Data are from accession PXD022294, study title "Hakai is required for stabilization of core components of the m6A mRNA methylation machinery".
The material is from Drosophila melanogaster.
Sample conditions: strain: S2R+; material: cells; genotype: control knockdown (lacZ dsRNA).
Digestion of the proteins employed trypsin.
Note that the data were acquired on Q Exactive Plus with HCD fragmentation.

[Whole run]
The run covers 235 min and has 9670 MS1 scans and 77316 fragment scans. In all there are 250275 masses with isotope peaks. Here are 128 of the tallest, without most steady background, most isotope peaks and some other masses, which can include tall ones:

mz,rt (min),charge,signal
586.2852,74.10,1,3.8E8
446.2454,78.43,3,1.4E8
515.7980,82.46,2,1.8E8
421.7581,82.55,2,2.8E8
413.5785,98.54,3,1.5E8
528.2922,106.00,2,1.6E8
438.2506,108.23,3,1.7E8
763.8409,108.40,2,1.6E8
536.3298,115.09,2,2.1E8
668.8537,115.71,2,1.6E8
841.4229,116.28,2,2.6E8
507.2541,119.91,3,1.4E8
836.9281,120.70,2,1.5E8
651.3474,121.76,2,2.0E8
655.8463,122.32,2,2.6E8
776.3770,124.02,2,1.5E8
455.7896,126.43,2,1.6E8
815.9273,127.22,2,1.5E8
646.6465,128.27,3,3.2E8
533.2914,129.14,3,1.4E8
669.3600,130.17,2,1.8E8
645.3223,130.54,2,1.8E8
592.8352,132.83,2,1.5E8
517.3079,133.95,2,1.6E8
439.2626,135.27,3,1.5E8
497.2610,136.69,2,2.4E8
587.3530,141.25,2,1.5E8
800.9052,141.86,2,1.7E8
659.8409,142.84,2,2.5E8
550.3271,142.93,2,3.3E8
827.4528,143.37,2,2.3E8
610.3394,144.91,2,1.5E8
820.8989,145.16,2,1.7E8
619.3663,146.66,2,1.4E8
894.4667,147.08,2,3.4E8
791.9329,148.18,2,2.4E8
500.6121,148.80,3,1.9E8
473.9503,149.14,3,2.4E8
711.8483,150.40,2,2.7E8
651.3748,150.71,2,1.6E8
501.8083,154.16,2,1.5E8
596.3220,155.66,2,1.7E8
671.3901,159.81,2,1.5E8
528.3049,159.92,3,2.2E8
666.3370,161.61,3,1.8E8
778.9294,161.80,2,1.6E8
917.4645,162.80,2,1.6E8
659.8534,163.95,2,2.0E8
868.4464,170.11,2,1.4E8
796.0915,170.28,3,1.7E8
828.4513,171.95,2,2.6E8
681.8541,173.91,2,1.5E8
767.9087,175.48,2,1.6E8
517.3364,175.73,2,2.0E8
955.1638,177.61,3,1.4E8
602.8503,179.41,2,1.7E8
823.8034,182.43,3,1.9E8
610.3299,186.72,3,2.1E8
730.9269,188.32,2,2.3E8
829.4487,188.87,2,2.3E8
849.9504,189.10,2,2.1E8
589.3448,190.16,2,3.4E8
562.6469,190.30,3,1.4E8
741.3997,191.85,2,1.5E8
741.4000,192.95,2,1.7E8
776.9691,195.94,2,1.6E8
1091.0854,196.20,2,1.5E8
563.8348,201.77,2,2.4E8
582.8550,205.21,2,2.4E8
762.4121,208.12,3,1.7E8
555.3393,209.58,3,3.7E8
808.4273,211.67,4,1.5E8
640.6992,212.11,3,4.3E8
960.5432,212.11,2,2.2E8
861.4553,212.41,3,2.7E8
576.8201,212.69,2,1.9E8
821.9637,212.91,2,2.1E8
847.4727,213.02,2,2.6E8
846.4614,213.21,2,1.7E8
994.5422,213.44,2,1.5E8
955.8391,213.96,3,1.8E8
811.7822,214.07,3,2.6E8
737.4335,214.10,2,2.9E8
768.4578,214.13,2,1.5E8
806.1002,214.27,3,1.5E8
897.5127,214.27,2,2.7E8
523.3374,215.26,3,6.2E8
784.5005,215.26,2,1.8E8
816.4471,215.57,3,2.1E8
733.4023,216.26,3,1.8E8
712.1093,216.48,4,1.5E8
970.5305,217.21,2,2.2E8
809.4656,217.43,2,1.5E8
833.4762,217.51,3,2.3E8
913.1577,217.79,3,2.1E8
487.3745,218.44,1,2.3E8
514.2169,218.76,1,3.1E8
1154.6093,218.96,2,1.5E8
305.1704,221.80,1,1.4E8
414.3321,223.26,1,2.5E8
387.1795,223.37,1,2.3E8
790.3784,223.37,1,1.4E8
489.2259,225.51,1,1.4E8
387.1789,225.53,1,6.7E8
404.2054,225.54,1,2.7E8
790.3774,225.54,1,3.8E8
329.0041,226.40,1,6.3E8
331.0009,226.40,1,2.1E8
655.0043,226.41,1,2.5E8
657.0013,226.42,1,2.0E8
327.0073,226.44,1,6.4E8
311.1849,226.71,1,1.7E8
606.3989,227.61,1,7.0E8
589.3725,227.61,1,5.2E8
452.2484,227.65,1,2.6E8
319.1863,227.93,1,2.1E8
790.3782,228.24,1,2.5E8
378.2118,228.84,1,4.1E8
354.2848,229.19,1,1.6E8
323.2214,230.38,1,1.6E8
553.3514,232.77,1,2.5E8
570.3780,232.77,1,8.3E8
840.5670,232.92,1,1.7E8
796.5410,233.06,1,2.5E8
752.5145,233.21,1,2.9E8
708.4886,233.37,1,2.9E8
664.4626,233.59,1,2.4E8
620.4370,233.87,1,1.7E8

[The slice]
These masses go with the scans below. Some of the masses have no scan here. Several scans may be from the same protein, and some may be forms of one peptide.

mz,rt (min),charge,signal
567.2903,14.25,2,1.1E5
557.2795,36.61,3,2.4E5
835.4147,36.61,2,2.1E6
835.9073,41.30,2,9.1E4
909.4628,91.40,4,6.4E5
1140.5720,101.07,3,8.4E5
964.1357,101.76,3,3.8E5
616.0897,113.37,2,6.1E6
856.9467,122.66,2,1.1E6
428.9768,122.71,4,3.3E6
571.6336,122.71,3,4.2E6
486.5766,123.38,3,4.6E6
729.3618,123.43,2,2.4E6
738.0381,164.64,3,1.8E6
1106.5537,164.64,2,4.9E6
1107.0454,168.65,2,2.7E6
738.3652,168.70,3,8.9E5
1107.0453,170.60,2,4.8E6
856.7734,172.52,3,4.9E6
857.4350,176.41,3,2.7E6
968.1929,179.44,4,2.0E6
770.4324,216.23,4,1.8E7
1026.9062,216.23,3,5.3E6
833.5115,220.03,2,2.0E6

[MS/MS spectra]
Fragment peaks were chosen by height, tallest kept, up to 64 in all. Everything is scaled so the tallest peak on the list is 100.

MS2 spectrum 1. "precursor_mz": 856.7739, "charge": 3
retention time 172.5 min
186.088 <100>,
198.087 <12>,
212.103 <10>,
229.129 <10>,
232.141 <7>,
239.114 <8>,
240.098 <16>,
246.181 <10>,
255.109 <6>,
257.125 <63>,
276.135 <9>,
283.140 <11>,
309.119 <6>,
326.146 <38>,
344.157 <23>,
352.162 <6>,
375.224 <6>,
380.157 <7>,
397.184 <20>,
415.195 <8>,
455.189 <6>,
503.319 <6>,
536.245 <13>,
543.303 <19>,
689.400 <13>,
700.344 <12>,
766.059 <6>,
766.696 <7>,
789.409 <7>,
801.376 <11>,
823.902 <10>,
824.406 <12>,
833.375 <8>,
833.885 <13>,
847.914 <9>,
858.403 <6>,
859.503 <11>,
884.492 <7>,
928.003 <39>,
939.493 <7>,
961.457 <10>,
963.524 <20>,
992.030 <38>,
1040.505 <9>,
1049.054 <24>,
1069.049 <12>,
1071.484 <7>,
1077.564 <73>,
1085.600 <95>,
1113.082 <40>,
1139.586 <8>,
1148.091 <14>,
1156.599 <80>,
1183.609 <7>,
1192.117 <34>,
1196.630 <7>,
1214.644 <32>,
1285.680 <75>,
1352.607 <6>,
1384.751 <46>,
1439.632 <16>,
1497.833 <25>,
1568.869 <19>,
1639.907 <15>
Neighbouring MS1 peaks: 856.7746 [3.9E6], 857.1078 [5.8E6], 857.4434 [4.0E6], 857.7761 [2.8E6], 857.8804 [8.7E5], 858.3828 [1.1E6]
Best match: NAASAGNGAGSAAALVAEPEGIWKEVK
Confidence: 0.99
Source protein: La-related protein 1 (larp, Q9VAW5)
What each peak is:
  186.088 b2
  229.129 a3
  239.114 b3-H2O
  240.098 b3-NH3
  246.181 y2
  257.125 b3
  326.146 b4-H2O
  344.157 b4
  375.224 y3
  397.184 b5-H2O
  415.195 b5
  455.189 b6-NH3
  503.319 y4
  543.303 y9++
  689.400 y5
  859.503 y7
  928.003 y18++
  963.524 y19++
  992.030 y20++
  1049.054 y21++
  1069.049 y22-NH3++
  1071.484 b14
  1077.564 y22++
  1085.600 y9
  1113.082 y23++
  1148.091 y24-NH3++
  1156.599 y24++
  1183.609 y25-NH3++
  1192.117 y25++
  1196.630 y10-H2O
  1214.644 y10
  1285.680 y11
  1384.751 y12
  1497.833 y13
  1568.869 y14
  1639.907 y15

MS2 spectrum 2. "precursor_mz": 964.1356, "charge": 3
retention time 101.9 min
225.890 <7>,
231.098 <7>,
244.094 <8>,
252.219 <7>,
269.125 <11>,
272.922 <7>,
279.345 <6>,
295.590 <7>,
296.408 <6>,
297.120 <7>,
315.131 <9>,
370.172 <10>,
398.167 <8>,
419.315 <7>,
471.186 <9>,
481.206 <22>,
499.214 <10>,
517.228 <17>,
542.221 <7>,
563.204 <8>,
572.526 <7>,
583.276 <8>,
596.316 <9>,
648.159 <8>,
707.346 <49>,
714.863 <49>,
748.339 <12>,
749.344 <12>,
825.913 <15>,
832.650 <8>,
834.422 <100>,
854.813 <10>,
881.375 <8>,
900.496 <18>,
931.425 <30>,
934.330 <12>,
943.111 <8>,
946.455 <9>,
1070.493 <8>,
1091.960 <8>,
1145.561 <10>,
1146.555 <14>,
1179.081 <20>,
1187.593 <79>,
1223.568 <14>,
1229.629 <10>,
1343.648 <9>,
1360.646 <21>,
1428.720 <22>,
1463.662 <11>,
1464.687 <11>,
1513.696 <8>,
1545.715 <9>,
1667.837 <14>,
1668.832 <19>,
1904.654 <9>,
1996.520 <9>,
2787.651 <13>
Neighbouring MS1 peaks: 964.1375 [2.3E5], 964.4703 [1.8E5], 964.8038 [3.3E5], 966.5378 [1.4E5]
Best match: ENATTPPQQQQPPLSQTLNNNNDNVK
Confidence: 0.90
Source protein: La-related protein 1 (larp, Q9VAW5)
What each peak is:
  244.094 b2
  297.120 b3-H2O
  315.131 b3
  398.167 b4-H2O
  499.214 b5-H2O
  517.228 b5
  707.346 internal PPQQQQ
  825.913 y15-NH3++
  834.422 y15++
  931.425 y8
  1145.561 y10
  1179.081 y21-NH3++
  1187.593 y21++
  1223.568 b11
  1360.646 y12
  1667.837 y15
  1668.832 y15 M+1

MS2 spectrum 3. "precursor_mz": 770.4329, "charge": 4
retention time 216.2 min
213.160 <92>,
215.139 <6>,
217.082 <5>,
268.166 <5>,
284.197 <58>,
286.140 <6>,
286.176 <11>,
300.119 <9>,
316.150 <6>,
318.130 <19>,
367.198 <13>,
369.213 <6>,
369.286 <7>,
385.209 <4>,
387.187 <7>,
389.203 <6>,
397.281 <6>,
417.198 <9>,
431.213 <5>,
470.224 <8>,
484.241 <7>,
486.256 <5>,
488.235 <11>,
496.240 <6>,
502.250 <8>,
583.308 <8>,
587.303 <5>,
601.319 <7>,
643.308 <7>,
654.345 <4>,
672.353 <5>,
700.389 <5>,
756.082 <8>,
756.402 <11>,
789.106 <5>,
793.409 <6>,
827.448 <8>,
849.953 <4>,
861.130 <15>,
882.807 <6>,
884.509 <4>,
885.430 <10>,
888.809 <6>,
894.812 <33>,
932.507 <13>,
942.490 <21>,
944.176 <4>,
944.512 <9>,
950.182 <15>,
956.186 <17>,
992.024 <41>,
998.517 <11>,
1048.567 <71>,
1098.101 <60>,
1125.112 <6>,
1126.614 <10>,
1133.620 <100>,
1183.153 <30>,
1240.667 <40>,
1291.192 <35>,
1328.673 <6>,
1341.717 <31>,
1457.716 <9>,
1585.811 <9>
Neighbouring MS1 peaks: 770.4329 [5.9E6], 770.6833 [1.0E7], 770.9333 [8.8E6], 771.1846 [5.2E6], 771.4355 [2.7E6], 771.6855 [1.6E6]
Best match: VLALTTDVAVIVNAIKESDKLELFEGYK
Confidence: 0.99
Source protein: La-related protein 1 (larp, Q9VAW5)
What each peak is:
  213.160 b2
  215.139 internal LT
  217.082 internal TD
  268.166 internal ALT-H2O
  284.197 b3
  286.140 internal DVA
  286.176 internal ALT
  300.119 internal TTD-H2O
  316.150 internal TDV
  318.130 internal TTD
  367.198 y3
  369.286 a4
  385.209 internal DVAV
  387.187 internal TDVA
  397.281 b4
  417.198 internal TTDV
  431.213 internal LTTD
  486.256 internal DKLE
  496.240 y4
  643.308 y5
  756.082 y20+++
  789.106 y21+++
  793.409 y13++
  827.448 y22+++
  849.953 y14++
  861.130 y23+++
  884.509 b9
  885.430 y7
  894.812 y24+++
  932.507 y25+++
  942.490 y16++
  956.186 y26+++
  992.024 y17++
  998.517 y8
  1048.567 y18++
  1098.101 y19++
  1125.112 y20-NH3++
  1126.614 y9
  1133.620 y20++
  1183.153 y21++
  1240.667 y22++
  1291.192 y23++
  1328.673 y11
  1341.717 y24++
  1457.716 y12
  1585.811 y13

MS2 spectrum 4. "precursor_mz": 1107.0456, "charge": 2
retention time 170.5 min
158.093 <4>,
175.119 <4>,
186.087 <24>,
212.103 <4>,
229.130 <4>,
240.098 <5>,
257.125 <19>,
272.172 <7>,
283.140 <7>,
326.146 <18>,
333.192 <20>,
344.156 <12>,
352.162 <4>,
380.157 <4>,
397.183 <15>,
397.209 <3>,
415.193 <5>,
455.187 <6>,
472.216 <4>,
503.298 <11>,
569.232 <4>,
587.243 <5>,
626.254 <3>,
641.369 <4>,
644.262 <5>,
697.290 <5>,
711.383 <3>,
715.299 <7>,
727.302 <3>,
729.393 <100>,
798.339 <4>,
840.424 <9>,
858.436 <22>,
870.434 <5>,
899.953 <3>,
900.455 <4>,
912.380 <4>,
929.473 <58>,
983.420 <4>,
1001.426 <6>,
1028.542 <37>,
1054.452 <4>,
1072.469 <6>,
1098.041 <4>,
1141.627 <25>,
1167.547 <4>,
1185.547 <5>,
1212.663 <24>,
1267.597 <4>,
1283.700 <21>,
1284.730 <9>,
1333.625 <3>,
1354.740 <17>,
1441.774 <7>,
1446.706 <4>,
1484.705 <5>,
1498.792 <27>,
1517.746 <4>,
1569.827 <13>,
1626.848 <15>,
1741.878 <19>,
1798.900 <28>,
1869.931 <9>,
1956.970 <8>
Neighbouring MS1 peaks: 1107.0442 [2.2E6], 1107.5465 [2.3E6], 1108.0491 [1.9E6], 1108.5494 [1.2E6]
Compared with scan 1, the neutral mass is about 355.22 Da lighter. The peaks in common include scan 1's b2, b3, b4 and b5. Shifted by that mass, divided by the ion's charge: scan 1's y22++ to 899.953 (y19++ here).
Best match: NAASAGN[Deamidated]GAGSAAALVAEPEGIWK
Confidence: 0.99
Source protein: La-related protein 1 (larp, Q9VAW5)
What each peak is:
  158.093 a2
  186.087 b2
  229.130 a3
  240.098 b3-NH3
  257.125 b3
  326.146 b4-H2O
  333.192 y2
  344.156 b4
  397.183 b5-H2O
  397.209 internal VAEP
  415.193 b5
  455.187 b6-NH3
  472.216 b6
  503.298 y4
  569.232 b7-H2O
  587.243 b7
  626.254 b8-H2O
  644.262 b8
  697.290 b9-H2O
  711.383 y6-H2O
  715.299 b9
  729.393 y6
  840.424 y7-H2O
  858.436 y7
  899.953 y19++
  900.455 y19++ M+1
  912.380 b12-H2O
  929.473 y8
  983.420 b13-H2O
  1001.426 b13
  1028.542 y9
  1054.452 b14-H2O
  1072.469 b14
  1098.041 precursor-H2O++
  1141.627 y10
  1167.547 b15-H2O
  1185.547 b15
  1212.663 y11
  1267.597 b16-NH3
  1283.700 y12
  1354.740 y13
  1441.774 y14
  1484.705 b18
  1498.792 y15
  1569.827 y16
  1626.848 y17
  1741.878 y18
  1798.900 y19
  1869.931 y20
  1956.970 y21

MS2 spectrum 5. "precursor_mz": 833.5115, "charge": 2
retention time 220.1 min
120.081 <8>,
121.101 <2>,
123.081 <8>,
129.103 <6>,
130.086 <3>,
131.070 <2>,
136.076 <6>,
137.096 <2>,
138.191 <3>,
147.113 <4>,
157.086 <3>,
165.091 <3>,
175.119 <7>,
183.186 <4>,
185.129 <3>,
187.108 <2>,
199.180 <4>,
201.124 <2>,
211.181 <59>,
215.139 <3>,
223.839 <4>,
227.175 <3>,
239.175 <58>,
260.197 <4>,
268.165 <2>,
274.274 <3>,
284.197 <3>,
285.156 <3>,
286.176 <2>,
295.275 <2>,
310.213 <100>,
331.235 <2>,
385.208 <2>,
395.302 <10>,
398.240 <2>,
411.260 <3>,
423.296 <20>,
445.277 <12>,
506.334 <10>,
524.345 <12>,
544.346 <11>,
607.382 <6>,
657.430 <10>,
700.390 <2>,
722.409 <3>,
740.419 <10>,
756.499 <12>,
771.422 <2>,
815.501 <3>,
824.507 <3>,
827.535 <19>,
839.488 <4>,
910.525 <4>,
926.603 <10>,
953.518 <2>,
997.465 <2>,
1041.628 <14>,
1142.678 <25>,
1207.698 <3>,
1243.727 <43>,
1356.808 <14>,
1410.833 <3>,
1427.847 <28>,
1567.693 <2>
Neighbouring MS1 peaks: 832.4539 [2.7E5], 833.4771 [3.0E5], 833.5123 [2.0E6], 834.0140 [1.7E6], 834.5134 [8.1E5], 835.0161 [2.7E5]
Best match: [Delta:H(2)C(2)]-VLALTTDVAVIVNAIK
Confidence: 0.85
Source protein: La-related protein 1 (larp, Q9VAW5)
What each peak is:
  129.103 y1-H2O
  130.086 y1-NH3
  147.113 y1
  185.129 internal LA
  211.181 a2
  215.139 internal LT
  239.175 b2
  260.197 y2
  268.165 internal ALT-H2O
  284.197 internal AVI
  285.156 internal VNA
  286.176 internal ALT
  310.213 b3
  331.235 y3
  385.208 internal DVAV
  395.302 a4
  398.240 internal IVNA
  423.296 b4
  445.277 y4
  506.334 b5-H2O
  524.345 b5
  544.346 y5
  607.382 b6-H2O
  657.430 y6
  722.409 b7-H2O
  740.419 b7
  756.499 y7
  824.507 precursor-H2O++
  827.535 y8
  839.488 b8
  910.525 b9
  926.603 y9
  1041.628 y10
  1142.678 y11
  1243.727 y12
  1356.808 y13
  1410.833 y14-NH3
  1427.847 y14

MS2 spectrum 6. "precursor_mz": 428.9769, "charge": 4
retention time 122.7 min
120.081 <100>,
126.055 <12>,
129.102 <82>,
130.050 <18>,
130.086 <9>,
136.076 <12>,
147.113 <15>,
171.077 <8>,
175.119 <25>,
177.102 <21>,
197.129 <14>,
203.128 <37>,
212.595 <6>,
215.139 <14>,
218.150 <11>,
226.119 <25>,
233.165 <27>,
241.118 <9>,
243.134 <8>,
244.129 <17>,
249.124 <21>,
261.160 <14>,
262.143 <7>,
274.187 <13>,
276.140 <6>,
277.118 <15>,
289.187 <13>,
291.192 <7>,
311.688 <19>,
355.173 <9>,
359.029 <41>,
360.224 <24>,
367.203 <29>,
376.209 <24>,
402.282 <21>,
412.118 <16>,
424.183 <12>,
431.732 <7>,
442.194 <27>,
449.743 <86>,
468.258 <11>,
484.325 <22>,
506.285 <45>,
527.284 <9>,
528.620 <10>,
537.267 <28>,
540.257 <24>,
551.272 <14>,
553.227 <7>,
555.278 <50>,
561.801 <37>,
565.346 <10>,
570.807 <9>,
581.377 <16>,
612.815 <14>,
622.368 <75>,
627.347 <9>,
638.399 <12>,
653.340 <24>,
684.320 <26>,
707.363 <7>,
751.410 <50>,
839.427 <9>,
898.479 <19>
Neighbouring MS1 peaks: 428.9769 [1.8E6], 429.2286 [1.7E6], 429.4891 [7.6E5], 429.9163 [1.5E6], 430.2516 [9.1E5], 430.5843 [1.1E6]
Best match: ESDKLELFEGYKVR
Confidence: 0.99
Source protein: La-related protein 1 (larp, Q9VAW5)
What each peak is:
  120.081 imm. F
  136.076 imm. Y
  175.119 y1
  215.139 internal LE-CO
  233.165 internal LF-CO
  243.134 internal LE
  244.129 internal DK
  249.124 internal FE-CO
  261.160 internal LF
  274.187 y2
  277.118 internal FE
  311.688 y5++
  367.203 y6-H2O++
  376.209 y6++
  402.282 y3
  442.194 b4-H2O
  449.743 y7++
  506.285 y8++
  528.620 y13+++
  537.267 b9-H2O++
  555.278 b5-H2O
  561.801 y9-H2O++
  565.346 y4
  570.807 y9++
  622.368 y5
  627.347 y10++
  684.320 b6-H2O
  751.410 y6
  898.479 y7

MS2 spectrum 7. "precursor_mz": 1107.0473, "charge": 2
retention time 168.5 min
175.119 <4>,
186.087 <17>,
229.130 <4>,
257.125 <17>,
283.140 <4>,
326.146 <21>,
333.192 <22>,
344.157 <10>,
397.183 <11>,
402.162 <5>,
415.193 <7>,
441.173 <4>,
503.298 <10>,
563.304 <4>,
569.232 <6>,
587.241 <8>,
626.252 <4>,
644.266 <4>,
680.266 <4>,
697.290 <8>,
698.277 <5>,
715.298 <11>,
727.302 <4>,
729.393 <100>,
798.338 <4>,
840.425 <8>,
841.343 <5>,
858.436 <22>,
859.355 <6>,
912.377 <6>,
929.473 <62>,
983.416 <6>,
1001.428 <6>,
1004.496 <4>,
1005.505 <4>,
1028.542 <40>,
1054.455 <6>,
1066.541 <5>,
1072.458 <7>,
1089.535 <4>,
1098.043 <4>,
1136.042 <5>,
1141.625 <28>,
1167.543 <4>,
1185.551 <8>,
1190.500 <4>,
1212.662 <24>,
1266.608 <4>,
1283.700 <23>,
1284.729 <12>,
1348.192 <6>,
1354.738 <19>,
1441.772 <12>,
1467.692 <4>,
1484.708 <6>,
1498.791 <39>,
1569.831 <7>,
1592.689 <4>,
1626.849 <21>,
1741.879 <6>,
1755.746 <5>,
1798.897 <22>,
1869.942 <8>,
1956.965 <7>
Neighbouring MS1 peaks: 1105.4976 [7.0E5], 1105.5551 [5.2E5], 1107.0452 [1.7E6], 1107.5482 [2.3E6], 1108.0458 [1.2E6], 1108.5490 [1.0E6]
The same precursor as scan 4, but 2 min earlier. Recurring here: scan 4's y14, y15, y16, y17, y18, y19, y20 and y21.
Best match: NAASAGN[Deamidated]GAGSAAALVAEPEGIWK
Confidence: 0.98
Source protein: La-related protein 1 (larp, Q9VAW5)
What each peak is:
  186.087 b2
  229.130 a3
  257.125 b3
  326.146 b4-H2O
  333.192 y2
  344.157 b4
  397.183 b5-H2O
  415.193 b5
  503.298 y4
  569.232 b7-H2O
  587.241 b7
  626.252 b8-H2O
  644.266 b8
  697.290 b9-H2O
  698.277 b9-NH3
  715.298 b9
  729.393 y6
  840.425 y7-H2O
  841.343 b11-H2O
  858.436 y7
  859.355 b11
  912.377 b12-H2O
  929.473 y8
  983.416 b13-H2O
  1001.428 b13
  1005.505 y22-H2O++
  1028.542 y9
  1054.455 b14-H2O
  1072.458 b14
  1098.043 precursor-H2O++
  1141.625 y10
  1167.543 b15-H2O
  1185.551 b15
  1212.662 y11
  1266.608 b16-H2O
  1283.700 y12
  1354.738 y13
  1441.772 y14
  1484.708 b18
  1498.791 y15
  1569.831 y16
  1626.849 y17
  1741.879 y18
  1798.897 y19
  1869.942 y20
  1956.965 y21

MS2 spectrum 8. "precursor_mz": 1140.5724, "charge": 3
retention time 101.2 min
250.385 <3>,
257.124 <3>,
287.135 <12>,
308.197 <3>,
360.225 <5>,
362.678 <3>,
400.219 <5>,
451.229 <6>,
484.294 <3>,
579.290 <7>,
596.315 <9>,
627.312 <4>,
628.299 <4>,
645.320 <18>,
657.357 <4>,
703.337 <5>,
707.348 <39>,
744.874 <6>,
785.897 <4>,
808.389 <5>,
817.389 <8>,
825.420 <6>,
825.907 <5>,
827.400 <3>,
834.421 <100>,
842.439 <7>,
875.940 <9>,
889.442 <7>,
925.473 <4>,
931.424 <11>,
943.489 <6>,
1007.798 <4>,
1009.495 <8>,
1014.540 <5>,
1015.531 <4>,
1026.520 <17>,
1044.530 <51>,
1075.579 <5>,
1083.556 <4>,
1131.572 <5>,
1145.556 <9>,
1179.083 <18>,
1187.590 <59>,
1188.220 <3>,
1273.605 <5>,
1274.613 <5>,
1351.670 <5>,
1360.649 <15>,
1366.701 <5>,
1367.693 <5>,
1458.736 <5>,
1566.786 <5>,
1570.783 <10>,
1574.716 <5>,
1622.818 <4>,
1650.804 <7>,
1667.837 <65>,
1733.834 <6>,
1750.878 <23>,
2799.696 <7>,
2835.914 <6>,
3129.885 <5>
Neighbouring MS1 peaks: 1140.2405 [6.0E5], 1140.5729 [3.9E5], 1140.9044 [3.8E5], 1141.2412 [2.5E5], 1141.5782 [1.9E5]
Best match: TNAIKENATTPPQQQQPPLSQTLNNNNDNVK isolated at M+2
Confidence: 0.99
Source protein: La-related protein 1 (larp, Q9VAW5)
What each peak is:
  257.124 internal QQ
  287.135 b3
  308.197 internal PPL
  360.225 y3
  400.219 b4
  451.229 internal PPQQ
  579.290 internal PPQQQ
  628.299 y11-H2O++
  657.357 b6
  703.337 y6
  707.348 internal PPQQQQ
  785.897 y14++
  817.389 y7
  825.907 y15-NH3++
  834.421 y15++
  842.439 b8
  875.940 b16++
  889.442 y16-H2O++
  925.473 b9-H2O
  931.424 y8
  943.489 b9
  1026.520 y18++
  1044.530 b10
  1145.556 y10
  1179.083 b22-NH3++
  1273.605 y11
  1274.613 y11 M+1
  1360.649 y12
  1366.701 b13
  1367.693 b13 M+1
  1570.783 y14
  1622.818 b15
  1650.804 y15-NH3
  1667.837 y15
  1733.834 b16-NH3
  1750.878 b16

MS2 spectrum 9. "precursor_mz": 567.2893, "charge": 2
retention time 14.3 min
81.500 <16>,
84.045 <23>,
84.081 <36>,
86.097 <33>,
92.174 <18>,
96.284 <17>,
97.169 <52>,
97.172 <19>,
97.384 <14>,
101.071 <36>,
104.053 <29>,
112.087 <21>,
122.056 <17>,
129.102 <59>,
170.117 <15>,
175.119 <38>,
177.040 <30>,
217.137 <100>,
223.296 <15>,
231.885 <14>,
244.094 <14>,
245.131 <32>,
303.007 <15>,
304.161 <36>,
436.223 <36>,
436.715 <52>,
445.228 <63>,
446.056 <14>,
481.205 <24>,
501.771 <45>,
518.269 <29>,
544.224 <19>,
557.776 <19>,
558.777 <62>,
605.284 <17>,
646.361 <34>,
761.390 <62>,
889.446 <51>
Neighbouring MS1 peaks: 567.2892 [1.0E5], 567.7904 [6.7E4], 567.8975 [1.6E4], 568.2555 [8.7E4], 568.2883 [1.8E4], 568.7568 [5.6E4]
Best match: MLQDKQQSR
Confidence: 0.99
Source protein: La-related protein 1 (larp, Q9VAW5)
What each peak is:
  84.045 imm. Q-NH3
  84.081 imm. K-NH3
  86.097 imm. L/I
  101.071 imm. Q
  104.053 imm. M
  112.087 imm. R-NH3
  175.119 y1
  217.137 a2
  244.094 internal QD
  245.131 b2
  436.223 y7-H2O++
  436.715 b7++
  445.228 y7++
  501.771 y8++
  518.269 y4
  558.777 precursor-NH3++
  646.361 y5
  761.390 y6
  889.446 y7

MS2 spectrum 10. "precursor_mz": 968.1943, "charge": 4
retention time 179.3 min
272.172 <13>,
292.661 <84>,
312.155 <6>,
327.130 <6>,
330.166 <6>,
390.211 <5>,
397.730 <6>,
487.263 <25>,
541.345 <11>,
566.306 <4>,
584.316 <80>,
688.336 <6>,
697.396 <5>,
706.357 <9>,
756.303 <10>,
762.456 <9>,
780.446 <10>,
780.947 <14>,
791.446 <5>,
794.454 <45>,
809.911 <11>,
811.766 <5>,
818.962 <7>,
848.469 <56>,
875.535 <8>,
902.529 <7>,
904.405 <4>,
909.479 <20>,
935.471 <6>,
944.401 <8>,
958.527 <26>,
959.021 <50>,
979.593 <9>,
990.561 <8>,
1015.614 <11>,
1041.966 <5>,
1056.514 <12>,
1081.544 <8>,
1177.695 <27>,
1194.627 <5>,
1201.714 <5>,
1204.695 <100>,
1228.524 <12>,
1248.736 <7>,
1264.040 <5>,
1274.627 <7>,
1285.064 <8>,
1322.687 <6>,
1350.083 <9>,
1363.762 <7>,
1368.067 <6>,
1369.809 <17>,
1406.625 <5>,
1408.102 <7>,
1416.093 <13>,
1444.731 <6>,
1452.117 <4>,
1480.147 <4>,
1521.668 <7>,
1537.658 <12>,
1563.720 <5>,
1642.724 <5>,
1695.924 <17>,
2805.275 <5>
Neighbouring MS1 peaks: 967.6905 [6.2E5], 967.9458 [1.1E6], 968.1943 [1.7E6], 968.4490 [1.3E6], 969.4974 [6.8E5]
Best match: TAAPPSAQC[Nethylmaleimide]HAEKEELDFQFDEELM[Oxidation]DPLPPGTGR isolated at M+2
Confidence: 0.60
Source protein: La-related protein 1 (larp, Q9VAW5), if the peptide is right
What each peak is:
  292.661 y6++
  390.211 y4
  397.730 y8++
  487.263 y5
  566.306 y6-H2O
  584.316 y6
  697.396 y7
  706.357 b8-H2O
  794.454 y8
  909.479 y9
  1056.514 y10
  1350.083 b23++
  1406.625 b24++
  1480.147 b25++
  1537.658 b26++
  1642.724 b28++

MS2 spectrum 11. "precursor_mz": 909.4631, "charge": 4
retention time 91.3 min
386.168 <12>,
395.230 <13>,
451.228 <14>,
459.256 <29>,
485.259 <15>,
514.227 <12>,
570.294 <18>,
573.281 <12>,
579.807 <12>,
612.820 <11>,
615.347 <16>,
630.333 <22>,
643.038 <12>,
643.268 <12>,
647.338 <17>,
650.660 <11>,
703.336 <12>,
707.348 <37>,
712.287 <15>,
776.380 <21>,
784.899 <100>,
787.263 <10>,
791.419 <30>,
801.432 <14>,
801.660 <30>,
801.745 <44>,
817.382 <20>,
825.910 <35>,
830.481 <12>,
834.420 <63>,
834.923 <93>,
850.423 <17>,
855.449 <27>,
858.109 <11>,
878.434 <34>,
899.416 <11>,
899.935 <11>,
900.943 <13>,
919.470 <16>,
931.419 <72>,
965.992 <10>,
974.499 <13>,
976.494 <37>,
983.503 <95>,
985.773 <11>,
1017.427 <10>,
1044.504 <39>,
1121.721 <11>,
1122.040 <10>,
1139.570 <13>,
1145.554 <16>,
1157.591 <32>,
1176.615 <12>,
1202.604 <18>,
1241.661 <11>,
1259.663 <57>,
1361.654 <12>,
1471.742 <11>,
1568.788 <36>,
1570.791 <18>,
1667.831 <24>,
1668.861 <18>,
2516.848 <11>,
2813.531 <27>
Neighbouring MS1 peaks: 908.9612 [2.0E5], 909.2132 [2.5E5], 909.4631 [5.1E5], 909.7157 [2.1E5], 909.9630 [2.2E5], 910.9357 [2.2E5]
Best match: SKTNAIKENATTPPQQQQPPLSQTLNNNNDNVK isolated at M+2
Confidence: 0.90
Source protein: La-related protein 1 (larp, Q9VAW5)
What each peak is:
  395.230 internal PPLS
  451.228 internal PPQQ
  485.259 b14+++
  573.281 y10++
  579.807 b11++
  615.347 b6
  630.333 b12++
  703.336 y6
  707.348 internal PPQQQQ
  791.419 b15++
  817.382 y7
  825.910 y15-NH3++
  834.420 y15++
  834.923 y15++ M+1
  855.449 b16++
  919.470 b17++
  931.419 y8
  974.499 b18-H2O++
  983.503 b18++
  1044.504 y9
  1145.554 y10
  1241.661 b12-H2O
  1259.663 b12
  1570.791 y14
  1667.831 y15

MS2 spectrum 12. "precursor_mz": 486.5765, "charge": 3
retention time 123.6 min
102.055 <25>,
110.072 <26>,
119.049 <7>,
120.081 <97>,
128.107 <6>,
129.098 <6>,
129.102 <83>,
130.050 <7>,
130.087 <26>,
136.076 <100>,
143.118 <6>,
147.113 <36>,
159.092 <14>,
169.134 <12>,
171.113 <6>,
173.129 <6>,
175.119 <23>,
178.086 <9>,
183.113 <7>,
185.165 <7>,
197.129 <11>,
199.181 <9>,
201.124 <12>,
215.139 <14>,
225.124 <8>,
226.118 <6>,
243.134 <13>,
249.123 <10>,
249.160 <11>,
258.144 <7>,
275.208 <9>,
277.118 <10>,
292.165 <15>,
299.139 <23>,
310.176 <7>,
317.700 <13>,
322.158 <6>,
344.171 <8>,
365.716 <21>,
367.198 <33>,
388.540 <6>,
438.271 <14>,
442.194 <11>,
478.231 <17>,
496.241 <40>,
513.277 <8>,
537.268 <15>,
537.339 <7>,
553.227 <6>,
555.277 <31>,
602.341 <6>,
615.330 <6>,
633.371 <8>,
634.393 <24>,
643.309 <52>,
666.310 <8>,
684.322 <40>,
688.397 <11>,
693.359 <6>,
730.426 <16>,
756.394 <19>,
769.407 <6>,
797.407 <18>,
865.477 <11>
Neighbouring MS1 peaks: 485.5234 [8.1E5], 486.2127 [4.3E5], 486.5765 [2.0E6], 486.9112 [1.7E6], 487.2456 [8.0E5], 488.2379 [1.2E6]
Compared with scan 6, the neutral mass is about 255.17 Da lighter. Shifted by that mass: scan 6's y3 to 147.113 (y1 here), y4 to 310.176 (y2 here), y5 to 367.198 (y3 here), y6 to 496.241 (y4 here), y7 to 643.309 (y5 here).
Best match: ESDKLELFEGYK
Confidence: 0.99
Source protein: La-related protein 1 (larp, Q9VAW5)
What each peak is:
  102.055 a1
  120.081 imm. F
  129.102 y1-H2O
  130.087 y1-NH3
  136.076 imm. Y
  147.113 y1
  215.139 internal LE-CO
  225.124 internal LE-H2O
  243.134 internal LE
  249.123 internal FE-CO
  277.118 internal FE
  292.165 y2-H2O
  310.176 y2
  322.158 y5++
  367.198 y3
  442.194 b4-H2O
  478.231 y4-H2O
  496.241 y4
  555.277 b5-H2O
  643.309 y5
  684.322 b6-H2O
  756.394 y6
  797.407 b7-H2O

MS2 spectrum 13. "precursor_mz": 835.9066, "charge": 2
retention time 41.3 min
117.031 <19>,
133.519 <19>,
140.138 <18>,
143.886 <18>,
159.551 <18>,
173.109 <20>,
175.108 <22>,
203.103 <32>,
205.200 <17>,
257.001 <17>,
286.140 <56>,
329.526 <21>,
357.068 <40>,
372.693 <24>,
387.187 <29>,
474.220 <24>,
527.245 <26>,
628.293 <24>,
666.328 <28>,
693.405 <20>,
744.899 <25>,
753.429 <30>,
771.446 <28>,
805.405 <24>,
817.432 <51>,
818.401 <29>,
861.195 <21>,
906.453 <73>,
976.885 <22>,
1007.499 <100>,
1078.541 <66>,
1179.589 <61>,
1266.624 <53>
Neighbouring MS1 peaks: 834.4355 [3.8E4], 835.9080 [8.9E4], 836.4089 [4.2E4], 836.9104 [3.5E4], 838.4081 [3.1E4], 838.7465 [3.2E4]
Best match: TTTTSTATTTTNN[Deamidated]NIK
Confidence: 0.35
Could also be: TTTTSTATTTTN[Deamidated]NNIK 0.35; TTTTSTATTTTNNN[Deamidated]IK 0.15
The peaks do not settle the modification site.
Source protein: La-related protein 1 (larp, Q9VAW5)
What each peak is for the leading candidate:
  175.108 a2
  203.103 b2
  286.140 b3-H2O
  387.187 b4-H2O
  474.220 b5-H2O
  805.405 y7
  906.453 y8
  1007.499 y9
  1078.541 y10
  1179.589 y11
  1266.624 y12

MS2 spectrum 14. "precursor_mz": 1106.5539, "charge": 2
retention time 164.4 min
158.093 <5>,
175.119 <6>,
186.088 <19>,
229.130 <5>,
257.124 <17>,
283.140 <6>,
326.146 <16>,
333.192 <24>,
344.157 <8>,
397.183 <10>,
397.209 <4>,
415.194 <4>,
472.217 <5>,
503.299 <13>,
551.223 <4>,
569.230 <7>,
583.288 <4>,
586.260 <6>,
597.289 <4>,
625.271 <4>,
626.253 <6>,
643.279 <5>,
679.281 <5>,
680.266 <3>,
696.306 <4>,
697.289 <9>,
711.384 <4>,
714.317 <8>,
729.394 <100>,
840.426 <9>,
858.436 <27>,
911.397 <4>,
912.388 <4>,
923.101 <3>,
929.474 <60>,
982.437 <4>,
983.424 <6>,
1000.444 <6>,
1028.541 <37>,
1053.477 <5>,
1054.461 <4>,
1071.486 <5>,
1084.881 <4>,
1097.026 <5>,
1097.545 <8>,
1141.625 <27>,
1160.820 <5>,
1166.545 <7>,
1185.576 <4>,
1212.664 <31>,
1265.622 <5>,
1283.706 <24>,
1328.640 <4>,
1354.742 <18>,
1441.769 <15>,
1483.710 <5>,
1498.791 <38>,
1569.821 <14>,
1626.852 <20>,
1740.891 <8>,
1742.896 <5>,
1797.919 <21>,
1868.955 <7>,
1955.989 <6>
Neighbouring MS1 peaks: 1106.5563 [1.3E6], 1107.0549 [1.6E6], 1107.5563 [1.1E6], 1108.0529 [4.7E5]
Against scan 4, this peptide measures about 0.98 Da lighter. The peaks in common include scan 4's y10, y11, y12, y13, y14, y15, y16 and y17. Moved by the same mass: that scan's b7 to 586.260, b8 to 643.279, b9 to 714.317, b13 to 1000.444, b14 to 1071.486.
Best match: NAASAGNGAGSAAALVAEPEGIWK
Confidence: 0.99
Source protein: La-related protein 1 (larp, Q9VAW5)
What each peak is:
  158.093 a2
  186.088 b2
  229.130 a3
  257.124 b3
  326.146 b4-H2O
  333.192 y2
  344.157 b4
  397.183 b5-H2O
  397.209 internal VAEP
  415.194 b5
  472.217 b6
  503.299 y4
  569.230 b7-NH3
  583.288 internal PEGIW
  586.260 b7
  625.271 b8-H2O
  626.253 b8-NH3
  643.279 b8
  696.306 b9-H2O
  697.289 b9-NH3
  711.384 y6-H2O
  714.317 b9
  729.394 y6
  840.426 y7-H2O
  858.436 y7
  911.397 b12-H2O
  912.388 b12-NH3
  929.474 y8
  982.437 b13-H2O
  983.424 b13-NH3
  1000.444 b13
  1028.541 y9
  1053.477 b14-H2O
  1054.461 b14-NH3
  1071.486 b14
  1097.545 precursor-H2O++
  1141.625 y10
  1212.664 y11
  1265.622 b16-H2O
  1283.706 y12
  1354.742 y13
  1441.769 y14
  1483.710 b18
  1498.791 y15
  1569.821 y16
  1626.852 y17
  1740.891 y18
  1797.919 y19
  1868.955 y20
  1955.989 y21

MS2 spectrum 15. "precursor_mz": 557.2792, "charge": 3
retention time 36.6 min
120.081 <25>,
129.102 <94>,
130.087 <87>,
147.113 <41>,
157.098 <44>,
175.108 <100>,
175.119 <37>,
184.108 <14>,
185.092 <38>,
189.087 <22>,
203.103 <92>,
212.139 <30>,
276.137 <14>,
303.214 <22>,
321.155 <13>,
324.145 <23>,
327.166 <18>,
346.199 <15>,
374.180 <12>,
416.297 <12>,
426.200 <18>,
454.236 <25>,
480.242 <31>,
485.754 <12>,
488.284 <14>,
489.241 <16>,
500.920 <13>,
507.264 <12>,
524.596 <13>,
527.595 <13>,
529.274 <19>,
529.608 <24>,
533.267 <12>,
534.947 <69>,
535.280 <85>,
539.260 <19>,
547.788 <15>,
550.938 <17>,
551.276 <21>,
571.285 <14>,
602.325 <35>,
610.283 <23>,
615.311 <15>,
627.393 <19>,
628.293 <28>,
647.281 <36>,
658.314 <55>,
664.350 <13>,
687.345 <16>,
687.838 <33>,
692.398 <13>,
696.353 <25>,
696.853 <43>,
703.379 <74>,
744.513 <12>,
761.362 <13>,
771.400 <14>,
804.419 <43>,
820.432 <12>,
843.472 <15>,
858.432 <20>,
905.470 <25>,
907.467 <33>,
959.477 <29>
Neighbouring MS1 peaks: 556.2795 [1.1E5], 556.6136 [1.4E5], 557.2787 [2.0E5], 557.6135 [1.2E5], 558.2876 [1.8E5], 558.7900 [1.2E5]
Best match: TTTTSTATTTTNNNIK
Confidence: 0.90
Source protein: La-related protein 1 (larp, Q9VAW5)
What each peak is:
  129.102 y1-H2O
  130.087 y1-NH3
  147.113 y1
  175.108 a2
  185.092 b2-H2O
  203.103 b2
  488.284 y4
  551.276 precursor-H2O+++
  602.325 y5
  703.379 y6
  804.419 y7
  905.470 y8
Probable co-eluting peptide: M[Oxidation]KQNELSEM[Oxidation]QIRK, charge 3, m/z 556.28; its peaks: b2 276.137, y2 303.214, y3 416.297, b5 647.281, y6 820.432, y7 907.467

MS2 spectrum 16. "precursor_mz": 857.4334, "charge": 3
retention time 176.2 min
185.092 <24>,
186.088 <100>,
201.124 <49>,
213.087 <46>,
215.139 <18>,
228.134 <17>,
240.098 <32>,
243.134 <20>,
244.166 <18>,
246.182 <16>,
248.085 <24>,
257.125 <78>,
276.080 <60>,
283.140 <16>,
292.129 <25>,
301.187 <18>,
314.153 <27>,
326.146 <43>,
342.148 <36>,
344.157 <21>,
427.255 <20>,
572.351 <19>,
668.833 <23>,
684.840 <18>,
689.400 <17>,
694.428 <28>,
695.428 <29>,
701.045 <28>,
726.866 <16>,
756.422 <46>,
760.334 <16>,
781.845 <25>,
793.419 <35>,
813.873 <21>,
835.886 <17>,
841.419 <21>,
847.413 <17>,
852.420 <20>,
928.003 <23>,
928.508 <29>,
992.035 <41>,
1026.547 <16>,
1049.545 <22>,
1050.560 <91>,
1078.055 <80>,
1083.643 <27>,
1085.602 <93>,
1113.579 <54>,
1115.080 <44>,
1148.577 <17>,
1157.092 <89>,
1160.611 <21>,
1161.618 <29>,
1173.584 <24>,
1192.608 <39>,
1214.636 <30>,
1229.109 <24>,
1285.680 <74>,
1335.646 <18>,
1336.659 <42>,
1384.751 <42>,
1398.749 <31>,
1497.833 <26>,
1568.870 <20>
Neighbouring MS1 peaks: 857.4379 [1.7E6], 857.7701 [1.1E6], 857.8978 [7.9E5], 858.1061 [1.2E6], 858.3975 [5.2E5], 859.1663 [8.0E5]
Best match: NAASAGN[Deamidated]GAGSAAALVAEPEGIWKEVK isolated at M+1
Confidence: 0.90
Source protein: La-related protein 1 (larp, Q9VAW5)
What each peak is:
  186.088 b2
  240.098 b3-NH3
  246.182 y2
  257.125 b3
  326.146 b4-H2O
  344.157 b4
  689.400 y5
  928.003 y18++
  928.508 y18++ M+1
  992.035 y20++
  1049.545 y21++
  1078.055 y22++
  1085.602 y9
  1113.579 y23++
  1148.577 y24-NH3++
  1157.092 y24++
  1192.608 y25++
  1214.636 y10
  1285.680 y11
  1384.751 y12
  1497.833 y13
  1568.870 y14

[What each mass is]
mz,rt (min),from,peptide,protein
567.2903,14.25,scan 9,MLQDKQQSR,larp
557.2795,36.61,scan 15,TTTTSTATTTTNNNIK,larp
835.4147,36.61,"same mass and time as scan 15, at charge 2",TTTTSTATTTTNNNIK,larp
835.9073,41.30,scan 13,TTTTSTATTTTNN[Deamidated]NIK (site uncertain),larp
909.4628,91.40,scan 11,SKTNAIKENATTPPQQQQPPLSQTLNNNNDNVK isolated at M+2,larp
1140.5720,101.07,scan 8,TNAIKENATTPPQQQQPPLSQTLNNNNDNVK isolated at M+2,larp
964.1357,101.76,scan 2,ENATTPPQQQQPPLSQTLNNNNDNVK,larp
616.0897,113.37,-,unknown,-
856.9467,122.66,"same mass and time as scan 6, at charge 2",ESDKLELFEGYKVR,larp
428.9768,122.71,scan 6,ESDKLELFEGYKVR,larp
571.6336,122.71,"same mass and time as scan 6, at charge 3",ESDKLELFEGYKVR,larp
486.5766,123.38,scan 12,ESDKLELFEGYK,larp
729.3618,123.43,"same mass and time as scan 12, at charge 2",ESDKLELFEGYK,larp
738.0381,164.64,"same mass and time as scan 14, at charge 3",NAASAGNGAGSAAALVAEPEGIWK,larp
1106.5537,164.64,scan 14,NAASAGNGAGSAAALVAEPEGIWK,larp
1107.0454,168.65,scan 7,NAASAGN[Deamidated]GAGSAAALVAEPEGIWK,larp
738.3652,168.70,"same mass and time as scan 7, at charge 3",NAASAGN[Deamidated]GAGSAAALVAEPEGIWK,larp
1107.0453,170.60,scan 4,NAASAGN[Deamidated]GAGSAAALVAEPEGIWK,larp
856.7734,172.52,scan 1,NAASAGNGAGSAAALVAEPEGIWKEVK,larp
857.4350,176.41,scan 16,NAASAGN[Deamidated]GAGSAAALVAEPEGIWKEVK isolated at M+1,larp
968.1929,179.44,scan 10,TAAPPSAQC[Nethylmaleimide]HAEKEELDFQFDEELM[Oxidation]DPLPPGTGR isolated at M+2 (uncertain),"larp, if the peptide is right"
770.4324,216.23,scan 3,VLALTTDVAVIVNAIKESDKLELFEGYK,larp
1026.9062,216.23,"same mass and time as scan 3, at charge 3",VLALTTDVAVIVNAIKESDKLELFEGYK,larp
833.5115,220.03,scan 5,[Delta:H(2)C(2)]-VLALTTDVAVIVNAIK,larp

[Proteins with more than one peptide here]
- Scans 1, 2, 3, 4, 5, 6, 7, 8, 9, 11, 12, 13, 14, 15 and 16: 11 peptides of La-related protein 1 (larp, Q9VAW5). These scans cover residues 773-802, 884-892, 942-968, 971-1003 and 1045-1060 of its 1673 residues. Scan 10 may belong here too.